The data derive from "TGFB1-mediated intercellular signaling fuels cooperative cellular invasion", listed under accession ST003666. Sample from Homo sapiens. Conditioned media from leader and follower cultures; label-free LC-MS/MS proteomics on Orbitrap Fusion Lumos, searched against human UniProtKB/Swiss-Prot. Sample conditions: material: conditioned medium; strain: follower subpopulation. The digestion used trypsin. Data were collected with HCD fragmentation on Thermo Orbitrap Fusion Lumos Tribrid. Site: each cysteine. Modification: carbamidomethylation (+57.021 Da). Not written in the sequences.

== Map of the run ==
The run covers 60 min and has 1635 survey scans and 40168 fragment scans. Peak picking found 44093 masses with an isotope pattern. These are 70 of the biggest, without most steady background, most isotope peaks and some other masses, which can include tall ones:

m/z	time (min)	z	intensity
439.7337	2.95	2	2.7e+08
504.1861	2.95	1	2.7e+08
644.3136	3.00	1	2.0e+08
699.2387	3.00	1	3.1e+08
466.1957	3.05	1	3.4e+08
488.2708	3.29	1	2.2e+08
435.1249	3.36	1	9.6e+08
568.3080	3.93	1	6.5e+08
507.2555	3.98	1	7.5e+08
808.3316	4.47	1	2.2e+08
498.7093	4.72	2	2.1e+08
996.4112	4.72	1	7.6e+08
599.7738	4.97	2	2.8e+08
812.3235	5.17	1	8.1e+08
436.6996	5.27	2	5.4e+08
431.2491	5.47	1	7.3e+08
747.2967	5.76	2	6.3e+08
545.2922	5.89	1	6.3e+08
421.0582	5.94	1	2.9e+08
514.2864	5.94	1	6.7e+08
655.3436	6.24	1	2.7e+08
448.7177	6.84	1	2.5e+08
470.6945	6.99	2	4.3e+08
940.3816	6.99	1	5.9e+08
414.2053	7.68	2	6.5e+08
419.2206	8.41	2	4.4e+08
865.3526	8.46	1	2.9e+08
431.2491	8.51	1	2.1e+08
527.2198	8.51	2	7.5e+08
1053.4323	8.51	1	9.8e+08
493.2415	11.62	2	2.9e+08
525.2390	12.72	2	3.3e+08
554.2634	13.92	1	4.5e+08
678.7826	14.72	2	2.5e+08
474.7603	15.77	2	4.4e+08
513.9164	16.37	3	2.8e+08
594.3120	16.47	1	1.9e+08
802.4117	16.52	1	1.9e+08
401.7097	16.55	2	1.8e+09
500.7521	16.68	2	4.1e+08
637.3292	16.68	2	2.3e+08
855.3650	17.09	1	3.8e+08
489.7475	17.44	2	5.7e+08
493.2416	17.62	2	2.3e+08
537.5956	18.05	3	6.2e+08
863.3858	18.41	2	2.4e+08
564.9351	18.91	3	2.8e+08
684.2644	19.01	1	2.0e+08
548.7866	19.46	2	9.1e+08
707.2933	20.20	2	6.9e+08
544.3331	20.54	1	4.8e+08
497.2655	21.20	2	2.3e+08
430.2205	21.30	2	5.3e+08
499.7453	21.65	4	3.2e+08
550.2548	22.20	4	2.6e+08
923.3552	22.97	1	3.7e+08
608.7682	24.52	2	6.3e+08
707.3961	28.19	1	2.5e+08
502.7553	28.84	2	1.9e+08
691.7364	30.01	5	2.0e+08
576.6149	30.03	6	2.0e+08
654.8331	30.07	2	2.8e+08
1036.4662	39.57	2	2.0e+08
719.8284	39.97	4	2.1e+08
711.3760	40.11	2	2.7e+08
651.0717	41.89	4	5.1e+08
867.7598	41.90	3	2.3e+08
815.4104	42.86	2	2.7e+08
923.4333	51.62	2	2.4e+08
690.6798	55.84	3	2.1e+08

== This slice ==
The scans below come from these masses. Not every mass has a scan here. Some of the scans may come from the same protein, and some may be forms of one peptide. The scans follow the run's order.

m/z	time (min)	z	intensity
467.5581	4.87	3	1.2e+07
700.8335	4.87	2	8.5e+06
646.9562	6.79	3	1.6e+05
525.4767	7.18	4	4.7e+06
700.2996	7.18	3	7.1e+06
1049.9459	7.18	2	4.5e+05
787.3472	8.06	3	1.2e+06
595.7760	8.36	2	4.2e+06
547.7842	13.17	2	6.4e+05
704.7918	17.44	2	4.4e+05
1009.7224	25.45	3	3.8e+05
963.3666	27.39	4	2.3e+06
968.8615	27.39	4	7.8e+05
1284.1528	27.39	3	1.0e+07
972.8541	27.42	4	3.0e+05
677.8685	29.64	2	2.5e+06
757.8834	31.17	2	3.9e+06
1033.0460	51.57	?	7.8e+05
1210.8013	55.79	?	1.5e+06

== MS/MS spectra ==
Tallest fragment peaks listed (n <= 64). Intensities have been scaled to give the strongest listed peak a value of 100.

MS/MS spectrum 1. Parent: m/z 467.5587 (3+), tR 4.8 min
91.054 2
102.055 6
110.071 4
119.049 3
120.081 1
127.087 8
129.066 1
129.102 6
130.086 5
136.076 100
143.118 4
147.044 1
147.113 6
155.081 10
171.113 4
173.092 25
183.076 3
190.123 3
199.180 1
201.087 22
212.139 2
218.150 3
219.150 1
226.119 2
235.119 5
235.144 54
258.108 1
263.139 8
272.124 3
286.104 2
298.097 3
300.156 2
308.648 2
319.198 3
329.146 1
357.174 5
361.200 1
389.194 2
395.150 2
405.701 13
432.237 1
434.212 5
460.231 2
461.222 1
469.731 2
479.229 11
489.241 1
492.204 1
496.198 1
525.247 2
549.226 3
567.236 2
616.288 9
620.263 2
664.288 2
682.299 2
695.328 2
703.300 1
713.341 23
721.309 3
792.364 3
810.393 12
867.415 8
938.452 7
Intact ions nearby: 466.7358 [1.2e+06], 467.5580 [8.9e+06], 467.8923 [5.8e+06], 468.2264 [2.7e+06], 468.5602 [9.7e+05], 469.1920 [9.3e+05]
Match: YVAEAGPPHCTAK (99%)
From: Latent-transforming growth factor beta-binding protein 2 (LTBP2, Q14767)
Ions assigned:
102.06  imm E
110.07  imm H
127.09  internal GP-28
129.07  internal AG
129.10  y1-18
130.09  y1-17
136.08  imm Y
143.12  internal VA-28
147.11  y1
155.08  internal GP
171.11  internal VA
173.09  internal TA
183.08  internal AE-18
201.09  internal AE
218.15  y2
226.12  internal AGP
235.12  internal PH
235.14  a2
258.11  internal EAG
263.14  b2
272.12  internal AEA
298.10  internal HC
300.16  internal VAE
308.65  y5(2+)
319.20  y3
329.15  internal AEAG
357.17  y6(2+)
389.19  internal GPPH
395.15  internal PHC
405.70  y7(2+)
434.21  y8(2+)
461.22  y4-18
469.73  y9(2+)
479.23  y4
492.20  internal PPHC
496.20  internal PHCT
525.25  y10-18(2+)
567.24  internal PHCTA
616.29  y5
664.29  internal PPHCTA
695.33  y6-18
713.34  y6
810.39  y7
867.42  y8
938.45  y9

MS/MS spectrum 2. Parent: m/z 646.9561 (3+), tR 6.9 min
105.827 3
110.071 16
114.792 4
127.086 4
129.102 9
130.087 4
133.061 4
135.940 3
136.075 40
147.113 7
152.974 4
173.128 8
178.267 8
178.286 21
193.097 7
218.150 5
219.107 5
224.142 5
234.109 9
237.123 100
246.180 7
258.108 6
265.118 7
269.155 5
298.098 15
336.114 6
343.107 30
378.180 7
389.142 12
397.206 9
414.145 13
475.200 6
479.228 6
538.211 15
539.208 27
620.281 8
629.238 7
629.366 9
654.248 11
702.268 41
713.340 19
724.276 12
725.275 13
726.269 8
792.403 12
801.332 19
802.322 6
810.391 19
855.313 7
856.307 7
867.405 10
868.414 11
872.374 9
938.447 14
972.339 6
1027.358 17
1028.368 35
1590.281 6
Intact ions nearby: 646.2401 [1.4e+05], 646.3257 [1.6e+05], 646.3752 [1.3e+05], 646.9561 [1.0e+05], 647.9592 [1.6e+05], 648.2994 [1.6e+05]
Relative to scan 1, this peptide measures about 538.19 Da heavier. The peaks in common include that scan's y1, y2, y4, y6, y7, y8 and y9. Shifted by that mass: scan 1's b2 to 801.33 (b7 here).
Match: HCSPGYVAEAGPPHCTAK (99%)
From: Latent-transforming growth factor beta-binding protein 2 (LTBP2, Q14767)
Ions assigned:
110.07  imm H
129.10  y1-18
130.09  y1-17
136.08  imm Y
147.11  y1
218.15  y2
258.11  internal EAG
298.10  b2
479.23  y4
539.21  b5
702.27  b6
713.34  y6
801.33  b7
810.39  y7
867.41  y8
868.41  y8 isotope
872.37  b8
938.45  y9

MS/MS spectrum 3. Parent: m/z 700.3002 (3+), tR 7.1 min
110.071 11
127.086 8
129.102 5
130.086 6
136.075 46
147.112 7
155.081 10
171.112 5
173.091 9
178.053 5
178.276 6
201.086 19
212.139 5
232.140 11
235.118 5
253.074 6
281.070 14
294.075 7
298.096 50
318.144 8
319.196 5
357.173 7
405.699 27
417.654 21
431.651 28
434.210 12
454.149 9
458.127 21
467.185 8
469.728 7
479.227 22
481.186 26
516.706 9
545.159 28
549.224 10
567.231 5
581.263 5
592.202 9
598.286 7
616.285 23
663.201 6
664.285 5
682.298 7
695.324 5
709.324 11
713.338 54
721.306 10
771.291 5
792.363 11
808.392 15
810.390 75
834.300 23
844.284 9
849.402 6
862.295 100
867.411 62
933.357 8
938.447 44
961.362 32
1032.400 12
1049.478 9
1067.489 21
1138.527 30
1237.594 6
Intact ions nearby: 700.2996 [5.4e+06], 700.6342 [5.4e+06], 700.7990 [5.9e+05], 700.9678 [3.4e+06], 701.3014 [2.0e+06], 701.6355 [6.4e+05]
Relative to scan 2, this peptide measures about 160.03 Da heavier. The peaks in common include scan 2's y1, y4, y6, y7, y8 and y9. Moved by the same mass: scan 2's b2 to 458.13 (b3 here), b6 to 862.30 (b7 here), b7 to 961.36 (b8 here), b8 to 1032.40 (b9 here).
Match: CHCSPGYVAEAGPPHCTAK (99%)
From: Latent-transforming growth factor beta-binding protein 2 (LTBP2, Q14767)
Ions assigned:
110.07  imm H
127.09  internal PG-28
129.10  y1-18
130.09  y1-17
136.08  imm Y
147.11  y1
155.08  internal PG
171.11  internal VA
173.09  internal TA
201.09  internal AE
235.12  internal PH
298.10  b2
318.14  internal PGY
319.20  y3
357.17  y6(2+)
405.70  y7(2+)
431.65  b7(2+)
434.21  y8(2+)
458.13  b3
469.73  y9(2+)
479.23  y4
481.19  b8(2+)
516.71  b9(2+)
545.16  b4
567.23  internal PHCTA
616.29  y5
664.29  internal PPHCTA
695.32  y6-18
713.34  y6
810.39  y7
834.30  a7
844.28  b7-18
849.40  y8-18
862.30  b7
867.41  y8
938.45  y9
961.36  b8
1032.40  b9
1049.48  y10-18
1067.49  y10
1138.53  y11
1237.59  y12

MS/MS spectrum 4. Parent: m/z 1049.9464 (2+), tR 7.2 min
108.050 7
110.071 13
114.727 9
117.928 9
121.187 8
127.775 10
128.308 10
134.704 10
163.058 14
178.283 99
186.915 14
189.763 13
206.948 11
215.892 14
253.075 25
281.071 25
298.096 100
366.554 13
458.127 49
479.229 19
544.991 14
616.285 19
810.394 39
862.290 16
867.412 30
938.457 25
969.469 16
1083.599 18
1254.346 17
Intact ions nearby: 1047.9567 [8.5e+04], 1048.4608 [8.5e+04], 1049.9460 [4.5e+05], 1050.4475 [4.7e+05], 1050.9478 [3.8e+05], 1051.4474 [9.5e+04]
The same neutral mass as scan 3, in a different charge state and at about the same time. The peaks in common include scan 3's b2, b3, b7, y4, y5, y7, y8 and y9.
Match: CHCSPGYVAEAGPPHCTAK (90%)
From: Latent-transforming growth factor beta-binding protein 2 (LTBP2, Q14767)
Ions assigned:
110.07  imm H
298.10  b2
458.13  b3
479.23  y4
616.29  y5
810.39  y7
862.29  b7
867.41  y8
938.46  y9

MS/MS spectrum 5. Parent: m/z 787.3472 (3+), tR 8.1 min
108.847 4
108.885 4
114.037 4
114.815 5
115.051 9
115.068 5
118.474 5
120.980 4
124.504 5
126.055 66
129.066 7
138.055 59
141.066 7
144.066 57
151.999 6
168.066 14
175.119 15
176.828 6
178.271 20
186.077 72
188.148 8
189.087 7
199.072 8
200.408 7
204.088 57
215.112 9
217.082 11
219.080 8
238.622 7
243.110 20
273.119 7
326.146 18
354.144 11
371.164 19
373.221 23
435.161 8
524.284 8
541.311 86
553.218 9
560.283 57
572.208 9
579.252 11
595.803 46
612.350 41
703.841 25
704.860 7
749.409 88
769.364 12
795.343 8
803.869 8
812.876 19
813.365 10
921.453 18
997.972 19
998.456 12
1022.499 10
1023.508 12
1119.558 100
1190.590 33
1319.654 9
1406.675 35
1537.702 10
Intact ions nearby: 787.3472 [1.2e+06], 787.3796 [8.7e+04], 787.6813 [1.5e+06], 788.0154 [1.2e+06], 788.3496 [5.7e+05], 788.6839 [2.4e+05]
Match: GAGGQSMSEAPTGDHAPAPTR with O-linked sugar of composition HexNAc1Hex1 (+365.132 Da); the site is not settled (90%)
From: Latent-transforming growth factor beta-binding protein 2 (LTBP2, Q14767)
Ions assigned:
115.05  internal GG
129.07  b2
138.06  oxonium HexNAc fragment
144.07  oxonium HexNAc fragment
168.07  oxonium HexNAc-2H2O
175.12  y1
186.08  oxonium HexNAc-H2O
189.09  internal SE-28
199.07  internal SE-18
204.09  oxonium HexNAc
217.08  internal SE
219.08  internal SM
243.11  b4
273.12  internal GQS
354.14  b5-17
371.16  b5
373.22  y3
524.28  y5-17
541.31  y5
560.28  y11(2+)
572.21  b7-17
579.25  internal PTGDHA
595.80  y12(2+)
612.35  y6
703.84  y14(2+)
749.41  y7
769.36  y15(2+)
803.87  y16-18(2+)
812.88  y16(2+)
921.45  y9
997.97  Y0(2+)
1022.50  y10
1023.51  y10 isotope
1119.56  y11
1190.59  y12
1319.65  y13
1406.68  y14
1537.70  y15

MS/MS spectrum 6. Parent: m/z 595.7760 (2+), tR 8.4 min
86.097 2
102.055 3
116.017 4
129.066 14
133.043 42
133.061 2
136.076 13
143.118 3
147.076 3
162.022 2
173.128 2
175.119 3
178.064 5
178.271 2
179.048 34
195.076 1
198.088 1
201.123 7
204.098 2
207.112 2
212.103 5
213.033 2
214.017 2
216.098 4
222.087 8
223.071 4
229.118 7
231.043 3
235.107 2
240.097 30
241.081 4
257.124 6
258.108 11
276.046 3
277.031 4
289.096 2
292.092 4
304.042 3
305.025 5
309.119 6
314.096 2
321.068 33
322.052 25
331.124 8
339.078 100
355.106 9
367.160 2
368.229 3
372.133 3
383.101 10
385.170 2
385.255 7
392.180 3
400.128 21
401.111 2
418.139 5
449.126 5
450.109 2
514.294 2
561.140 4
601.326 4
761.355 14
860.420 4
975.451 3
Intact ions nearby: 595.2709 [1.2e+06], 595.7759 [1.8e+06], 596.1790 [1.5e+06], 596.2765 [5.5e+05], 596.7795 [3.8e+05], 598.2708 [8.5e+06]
Match: TNDVCSEPLR (90%)
From: Latent-transforming growth factor beta-binding protein 2 (LTBP2, Q14767)
Ions assigned:
86.10  imm L/I
102.06  imm E
133.04  imm C(cam)
175.12  y1
198.09  b2-18
216.10  b2
314.10  b3-17
331.12  b3
368.23  y3-17
385.26  y3
514.29  y4
601.33  y5
761.36  y6
860.42  y7
975.45  y8

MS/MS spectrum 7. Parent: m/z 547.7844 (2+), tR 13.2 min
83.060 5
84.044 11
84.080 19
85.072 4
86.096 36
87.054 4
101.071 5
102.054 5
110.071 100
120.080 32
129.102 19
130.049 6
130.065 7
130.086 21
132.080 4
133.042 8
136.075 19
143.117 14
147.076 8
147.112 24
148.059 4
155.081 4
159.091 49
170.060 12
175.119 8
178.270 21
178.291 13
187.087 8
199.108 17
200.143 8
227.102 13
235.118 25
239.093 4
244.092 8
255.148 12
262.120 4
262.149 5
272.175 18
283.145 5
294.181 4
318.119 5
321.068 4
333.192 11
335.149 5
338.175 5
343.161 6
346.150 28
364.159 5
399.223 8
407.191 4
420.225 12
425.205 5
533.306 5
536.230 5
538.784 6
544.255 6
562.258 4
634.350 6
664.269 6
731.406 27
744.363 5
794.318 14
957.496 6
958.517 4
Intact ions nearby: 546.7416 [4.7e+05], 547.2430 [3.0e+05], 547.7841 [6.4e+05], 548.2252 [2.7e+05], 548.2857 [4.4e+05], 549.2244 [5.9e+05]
Match: HPEPTISWK (99%)
From: Roundabout homolog 1 (ROBO1, Q9Y6N7)
Ions assigned:
84.04  imm E-18
84.08  imm K-17
86.10  imm L/I
102.05  imm E
110.07  imm H
129.10  y1-18
130.09  y1-17
147.11  y1
159.09  imm W
199.11  internal PT
227.10  internal PE
235.12  b2
333.19  y2
338.18  b6(2+)
346.15  b3-18
364.16  b3
399.22  internal PTIS
420.23  y3
425.21  internal PEPT
533.31  y4
538.78  precursor-18(2+)
544.26  b5-18
562.26  b5
634.35  y5
731.41  y6
744.36  b7-18
957.50  y8

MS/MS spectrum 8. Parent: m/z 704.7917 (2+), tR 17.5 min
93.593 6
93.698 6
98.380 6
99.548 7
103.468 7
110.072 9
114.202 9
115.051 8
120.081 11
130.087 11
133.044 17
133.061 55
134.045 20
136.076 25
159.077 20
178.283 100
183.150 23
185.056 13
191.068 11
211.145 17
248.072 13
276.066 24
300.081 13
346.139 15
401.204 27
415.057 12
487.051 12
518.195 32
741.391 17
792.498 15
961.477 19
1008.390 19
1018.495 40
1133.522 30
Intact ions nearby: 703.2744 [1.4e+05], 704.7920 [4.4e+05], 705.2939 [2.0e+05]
Match: DCDGGYRPSPLGD (99%)
From: Latent-transforming growth factor beta-binding protein 2 (LTBP2, Q14767)
Ions assigned:
133.04  imm C(cam)
134.05  y1
136.08  imm Y
191.07  y2
248.07  a2
276.07  b2
401.20  y4
741.39  y7
961.48  y9
1008.39  b9
1018.50  y10
1133.52  y11

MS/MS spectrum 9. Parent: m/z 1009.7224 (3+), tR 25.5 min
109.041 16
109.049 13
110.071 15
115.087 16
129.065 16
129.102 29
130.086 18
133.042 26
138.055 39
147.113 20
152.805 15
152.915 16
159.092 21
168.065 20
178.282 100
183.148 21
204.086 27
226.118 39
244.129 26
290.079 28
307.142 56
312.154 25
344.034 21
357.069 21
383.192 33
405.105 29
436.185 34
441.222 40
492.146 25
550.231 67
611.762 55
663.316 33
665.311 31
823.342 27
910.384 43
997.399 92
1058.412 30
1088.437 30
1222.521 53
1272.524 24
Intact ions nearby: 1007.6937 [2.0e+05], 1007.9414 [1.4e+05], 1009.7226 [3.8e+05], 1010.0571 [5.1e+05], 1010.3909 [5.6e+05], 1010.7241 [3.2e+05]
Match: PSPLGDSCEDVDECEDPQSSCLGGECK (90%)
From: Latent-transforming growth factor beta-binding protein 2 (LTBP2, Q14767)
Ions assigned:
129.10  y1-18
130.09  y1-17
133.04  imm C(cam)
147.11  y1
226.12  internal PQ
290.08  internal CE
307.14  y2
383.19  internal PLGD
405.11  internal CED
436.19  y3
550.23  y5
611.76  y11(2+)
663.32  y6
823.34  y7
910.38  y8
997.40  y9
1058.41  b10
1222.52  y11
1272.52  b12

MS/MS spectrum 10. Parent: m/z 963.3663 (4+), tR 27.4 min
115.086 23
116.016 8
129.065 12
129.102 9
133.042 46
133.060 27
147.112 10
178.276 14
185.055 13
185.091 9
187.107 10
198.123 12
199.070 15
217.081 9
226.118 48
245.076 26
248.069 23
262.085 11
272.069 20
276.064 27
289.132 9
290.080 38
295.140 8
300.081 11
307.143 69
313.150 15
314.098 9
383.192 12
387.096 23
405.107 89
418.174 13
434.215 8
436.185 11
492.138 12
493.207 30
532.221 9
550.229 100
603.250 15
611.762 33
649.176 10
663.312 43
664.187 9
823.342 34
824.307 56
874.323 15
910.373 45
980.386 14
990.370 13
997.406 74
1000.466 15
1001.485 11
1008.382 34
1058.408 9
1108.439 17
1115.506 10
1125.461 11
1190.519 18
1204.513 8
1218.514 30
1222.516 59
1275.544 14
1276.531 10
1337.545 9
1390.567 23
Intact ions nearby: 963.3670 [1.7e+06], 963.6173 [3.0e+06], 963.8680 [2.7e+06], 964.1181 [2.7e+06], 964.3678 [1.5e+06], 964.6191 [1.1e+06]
Relative to scan 9, the neutral mass is about 823.29 Da heavier. Shared peaks include that scan's y3, y5, y6, y7, y8, y9, y11 and y11(2+).
Match: DCDGGYRPSPLGDSCEDVDECEDPQSSCLGGECK (99%)
From: Latent-transforming growth factor beta-binding protein 2 (LTBP2, Q14767)
Ions assigned:
129.10  y1-18
133.04  imm C(cam)
147.11  y1
185.09  internal PS
198.12  internal PQ-28
217.08  internal ED-28
226.12  internal PQ
245.08  internal ED
248.07  a2
262.09  internal CE-28
272.07  internal CE-18
276.06  b2
289.13  y2-18
290.08  internal CE
295.14  internal PQS-18
307.14  y2
313.15  internal PQS
383.19  internal PLGD
387.10  internal CED-18
405.11  internal CED
418.17  y3-18
434.22  internal GGYR
436.19  y3
492.14  internal DSCE
493.21  y4
532.22  y5-18
550.23  y5
603.25  y11-17(2+)
611.76  y11(2+)
663.31  y6
823.34  y7
910.37  y8
980.39  y9-17
990.37  b9-18
997.41  y9
1008.38  b9
1108.44  y10-17
1125.46  y10
1190.52  a11
1204.51  y11-18
1218.51  b11
1222.52  y11
1275.54  b12
1337.55  y12
1390.57  b13

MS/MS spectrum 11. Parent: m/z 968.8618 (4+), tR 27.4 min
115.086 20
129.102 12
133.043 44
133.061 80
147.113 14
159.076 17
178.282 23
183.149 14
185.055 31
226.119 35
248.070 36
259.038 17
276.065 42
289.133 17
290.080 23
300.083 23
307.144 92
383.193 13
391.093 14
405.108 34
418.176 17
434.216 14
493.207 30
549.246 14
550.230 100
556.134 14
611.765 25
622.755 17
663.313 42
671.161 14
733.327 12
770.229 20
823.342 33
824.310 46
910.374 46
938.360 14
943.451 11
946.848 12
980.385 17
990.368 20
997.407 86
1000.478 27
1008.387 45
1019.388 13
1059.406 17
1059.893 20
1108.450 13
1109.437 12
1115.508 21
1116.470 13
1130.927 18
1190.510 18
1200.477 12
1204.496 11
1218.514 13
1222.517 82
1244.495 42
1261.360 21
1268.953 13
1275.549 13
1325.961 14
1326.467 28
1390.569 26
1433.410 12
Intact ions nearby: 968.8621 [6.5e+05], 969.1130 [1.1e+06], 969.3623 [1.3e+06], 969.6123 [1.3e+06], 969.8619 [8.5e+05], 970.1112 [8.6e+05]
Relative to scan 10, this peptide measures about 21.98 Da heavier. Shared peaks include that scan's y4, y5, y6, y7, y8, y9, y11 and y11(2+).
Match: DCDGGYRPSPLGDSCEDVDECEDPQSSCLGGECK with a sodium ion in place of a proton (+21.982 Da) (unlocalised) (90%)
From: Latent-transforming growth factor beta-binding protein 2 (LTBP2, Q14767)
Ions assigned:
129.10  y1-18
133.04  imm C(cam)
147.11  y1
226.12  internal PQ
248.07  a2
276.07  b2
289.13  y2-18
290.08  internal EC
307.14  y2
383.19  internal PLGD
391.09  b3
405.11  internal DEC
418.18  y3-18
434.22  internal GGYR
493.21  y4
550.23  y5
611.77  y11(2+)
663.31  y6
823.34  y7
824.31  b7
910.37  y8
980.39  y9-17
990.37  b9-18
997.41  y9
1008.39  b9
1059.41  b19(2+)
1108.45  y10-17
1204.50  y11-18
1218.51  b11
1222.52  y11
1275.55  b12
1325.96  b23(2+)
1326.47  b23(2+) isotope
1390.57  b13

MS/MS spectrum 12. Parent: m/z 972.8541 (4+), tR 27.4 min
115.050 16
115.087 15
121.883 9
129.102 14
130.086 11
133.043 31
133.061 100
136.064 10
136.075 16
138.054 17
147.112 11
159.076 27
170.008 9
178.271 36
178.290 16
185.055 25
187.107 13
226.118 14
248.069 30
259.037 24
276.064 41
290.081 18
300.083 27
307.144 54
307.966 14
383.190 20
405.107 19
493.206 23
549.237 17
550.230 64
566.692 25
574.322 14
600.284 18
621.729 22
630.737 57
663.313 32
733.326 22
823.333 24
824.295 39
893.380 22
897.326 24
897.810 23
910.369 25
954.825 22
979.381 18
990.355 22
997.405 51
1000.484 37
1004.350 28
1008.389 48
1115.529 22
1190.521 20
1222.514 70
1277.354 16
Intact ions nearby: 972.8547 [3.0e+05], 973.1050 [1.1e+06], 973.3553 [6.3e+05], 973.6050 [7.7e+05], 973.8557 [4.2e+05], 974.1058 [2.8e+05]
Match: DCDGGYRPSPLGDSCEDVDECEDPQSSCLGGECK and a calcium ion in place of two protons (+37.947 Da), position not fixed by the fragments (40%)
From: Latent-transforming growth factor beta-binding protein 2 (LTBP2, Q14767), if the peptide is right
Ions assigned:
115.05  internal GG
129.10  y1-18
130.09  y1-17
133.04  imm C(cam)
136.08  imm Y
147.11  y1
226.12  internal PQ
248.07  a2
276.06  b2
290.08  internal CE
307.14  y2
383.19  internal PLGD
405.11  internal CED
493.21  y4
550.23  y5
663.31  y6
823.33  y7
824.30  b7
897.33  y15(2+)
910.37  y8
954.83  y16(2+)
979.38  y9-18
990.36  b9-18
997.41  y9
1004.35  y17(2+)
1008.39  b9
1222.51  y11

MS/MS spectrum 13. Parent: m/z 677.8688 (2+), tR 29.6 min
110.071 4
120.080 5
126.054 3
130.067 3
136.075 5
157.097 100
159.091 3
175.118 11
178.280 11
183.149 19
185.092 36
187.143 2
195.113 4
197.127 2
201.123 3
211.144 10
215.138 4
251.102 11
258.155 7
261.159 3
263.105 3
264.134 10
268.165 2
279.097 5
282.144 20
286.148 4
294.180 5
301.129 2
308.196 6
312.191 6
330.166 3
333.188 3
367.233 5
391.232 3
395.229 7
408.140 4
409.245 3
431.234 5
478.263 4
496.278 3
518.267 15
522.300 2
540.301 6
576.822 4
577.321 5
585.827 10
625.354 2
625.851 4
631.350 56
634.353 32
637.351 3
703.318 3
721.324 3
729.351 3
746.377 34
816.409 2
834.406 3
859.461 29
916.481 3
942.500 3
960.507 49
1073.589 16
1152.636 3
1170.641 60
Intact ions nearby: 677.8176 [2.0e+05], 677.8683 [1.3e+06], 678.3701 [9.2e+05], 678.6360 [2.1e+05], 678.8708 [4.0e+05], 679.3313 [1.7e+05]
Match: SPPLTLDLSQQR (99%)
From: Latent-transforming growth factor beta-binding protein 2 (LTBP2, Q14767)
Ions assigned:
157.10  a2
175.12  y1
183.15  internal PL-28
185.09  b2
187.14  internal LT-28
195.11  internal PP
197.13  internal LT-18
201.12  internal LS
211.14  internal PL
215.14  internal LT
264.13  b3-18
282.14  b3
286.15  y2-17
294.18  internal PLT-18
308.20  internal PPL
312.19  internal PLT
330.17  internal TLD
367.23  a4
395.23  b4
409.25  internal PPLT
431.23  y3
478.26  b5-18
496.28  b5
518.27  y4
540.30  internal PLTLD
576.82  y10-18(2+)
577.32  y10-18(2+) isotope
585.83  y10(2+)
631.35  y5
634.35  y11(2+)
637.35  internal PPLTLD
729.35  y6-17
746.38  y6
859.46  y7
942.50  y8-18
960.51  y8
1073.59  y9
1152.64  y10-18
1170.64  y10

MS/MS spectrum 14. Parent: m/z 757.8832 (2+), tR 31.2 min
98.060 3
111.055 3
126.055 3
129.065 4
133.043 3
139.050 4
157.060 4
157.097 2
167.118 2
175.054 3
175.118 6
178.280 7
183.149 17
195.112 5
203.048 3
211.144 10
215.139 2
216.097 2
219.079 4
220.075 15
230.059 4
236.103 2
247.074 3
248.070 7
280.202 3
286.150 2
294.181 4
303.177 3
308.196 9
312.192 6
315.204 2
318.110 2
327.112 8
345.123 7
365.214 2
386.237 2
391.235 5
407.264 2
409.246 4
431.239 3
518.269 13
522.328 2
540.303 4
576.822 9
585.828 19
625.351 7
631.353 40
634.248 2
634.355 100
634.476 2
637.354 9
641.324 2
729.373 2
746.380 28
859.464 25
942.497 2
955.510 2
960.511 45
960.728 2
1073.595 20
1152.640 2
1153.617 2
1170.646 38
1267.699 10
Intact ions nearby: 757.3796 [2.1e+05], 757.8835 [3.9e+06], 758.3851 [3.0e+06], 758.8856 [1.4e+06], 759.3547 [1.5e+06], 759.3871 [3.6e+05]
Against scan 13, the neutral mass is about 160.03 Da heavier. Shared peaks include that scan's y5, y6, y7, y8, y9, y10, y10(2+) and y11(2+). Shifted by that mass: scan 13's b2 to 345.12 (b3 here).
Match: CSPPLTLDLSQQR (99%)
From: Latent-transforming growth factor beta-binding protein 2 (LTBP2, Q14767)
Ions assigned:
133.04  a1
167.12  internal PP-28
175.12  y1
183.15  internal PL-28
195.11  internal PP
211.14  internal PL
215.14  internal LT
216.10  internal SQ
220.08  a2
230.06  b2-18
248.07  b2
286.15  y2-17
294.18  internal PLT-18
303.18  y2
308.20  internal PPL
312.19  internal PLT
327.11  b3-18
345.12  b3
409.25  internal PPLT
431.24  y3
518.27  y4
522.33  internal PPLTL
540.30  internal PLTLD
576.82  y10-18(2+)
585.83  y10(2+)
625.35  y11-18(2+)
631.35  y5
634.36  y11(2+)
637.35  internal PPLTLD
746.38  y6
859.46  y7
942.50  y8-18
960.51  y8
1073.60  y9
1152.64  y10-18
1153.62  y10-17
1170.65  y10
1267.70  y11

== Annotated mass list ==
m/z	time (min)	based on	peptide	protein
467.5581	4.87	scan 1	YVAEAGPPHCTAK	LTBP2
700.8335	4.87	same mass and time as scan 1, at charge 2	YVAEAGPPHCTAK	LTBP2
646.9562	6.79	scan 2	HCSPGYVAEAGPPHCTAK	LTBP2
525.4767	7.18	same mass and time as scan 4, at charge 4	CHCSPGYVAEAGPPHCTAK	LTBP2
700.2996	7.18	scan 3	CHCSPGYVAEAGPPHCTAK	LTBP2
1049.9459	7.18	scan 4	CHCSPGYVAEAGPPHCTAK	LTBP2
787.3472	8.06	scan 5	GAGGQSMSEAPTGDHAPAPTR plus O-linked sugar of composition HexNAc1Hex1 (+365.132 Da), site not determined	LTBP2
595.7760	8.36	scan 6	TNDVCSEPLR	LTBP2
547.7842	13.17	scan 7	HPEPTISWK	ROBO1
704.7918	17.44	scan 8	DCDGGYRPSPLGD	LTBP2
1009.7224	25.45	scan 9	PSPLGDSCEDVDECEDPQSSCLGGECK	LTBP2
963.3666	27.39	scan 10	DCDGGYRPSPLGDSCEDVDECEDPQSSCLGGECK	LTBP2
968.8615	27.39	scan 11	DCDGGYRPSPLGDSCEDVDECEDPQSSCLGGECK with a sodium ion in place of a proton (+21.982 Da); the site is not settled	LTBP2
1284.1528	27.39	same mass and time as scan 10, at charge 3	DCDGGYRPSPLGDSCEDVDECEDPQSSCLGGECK	LTBP2
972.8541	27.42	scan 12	DCDGGYRPSPLGDSCEDVDECEDPQSSCLGGECK with a calcium ion in place of two protons (+37.947 Da) (unlocalised) (only a guess)	LTBP2, if the peptide is right
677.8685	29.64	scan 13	SPPLTLDLSQQR	LTBP2
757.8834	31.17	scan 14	CSPPLTLDLSQQR	LTBP2
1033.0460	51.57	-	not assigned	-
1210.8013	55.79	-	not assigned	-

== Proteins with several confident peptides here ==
- Scans 1, 2, 3, 4, 5, 6, 8, 9, 10, 11, 13 and 14: 10 peptides of Latent-transforming growth factor beta-binding protein 2 (LTBP2, Q14767). These scans cover residues 1119-1152, 1390-1410, 1553-1565, 1591-1600 and 1802-1820 of its 1821 residues. Scan 12 may belong here too.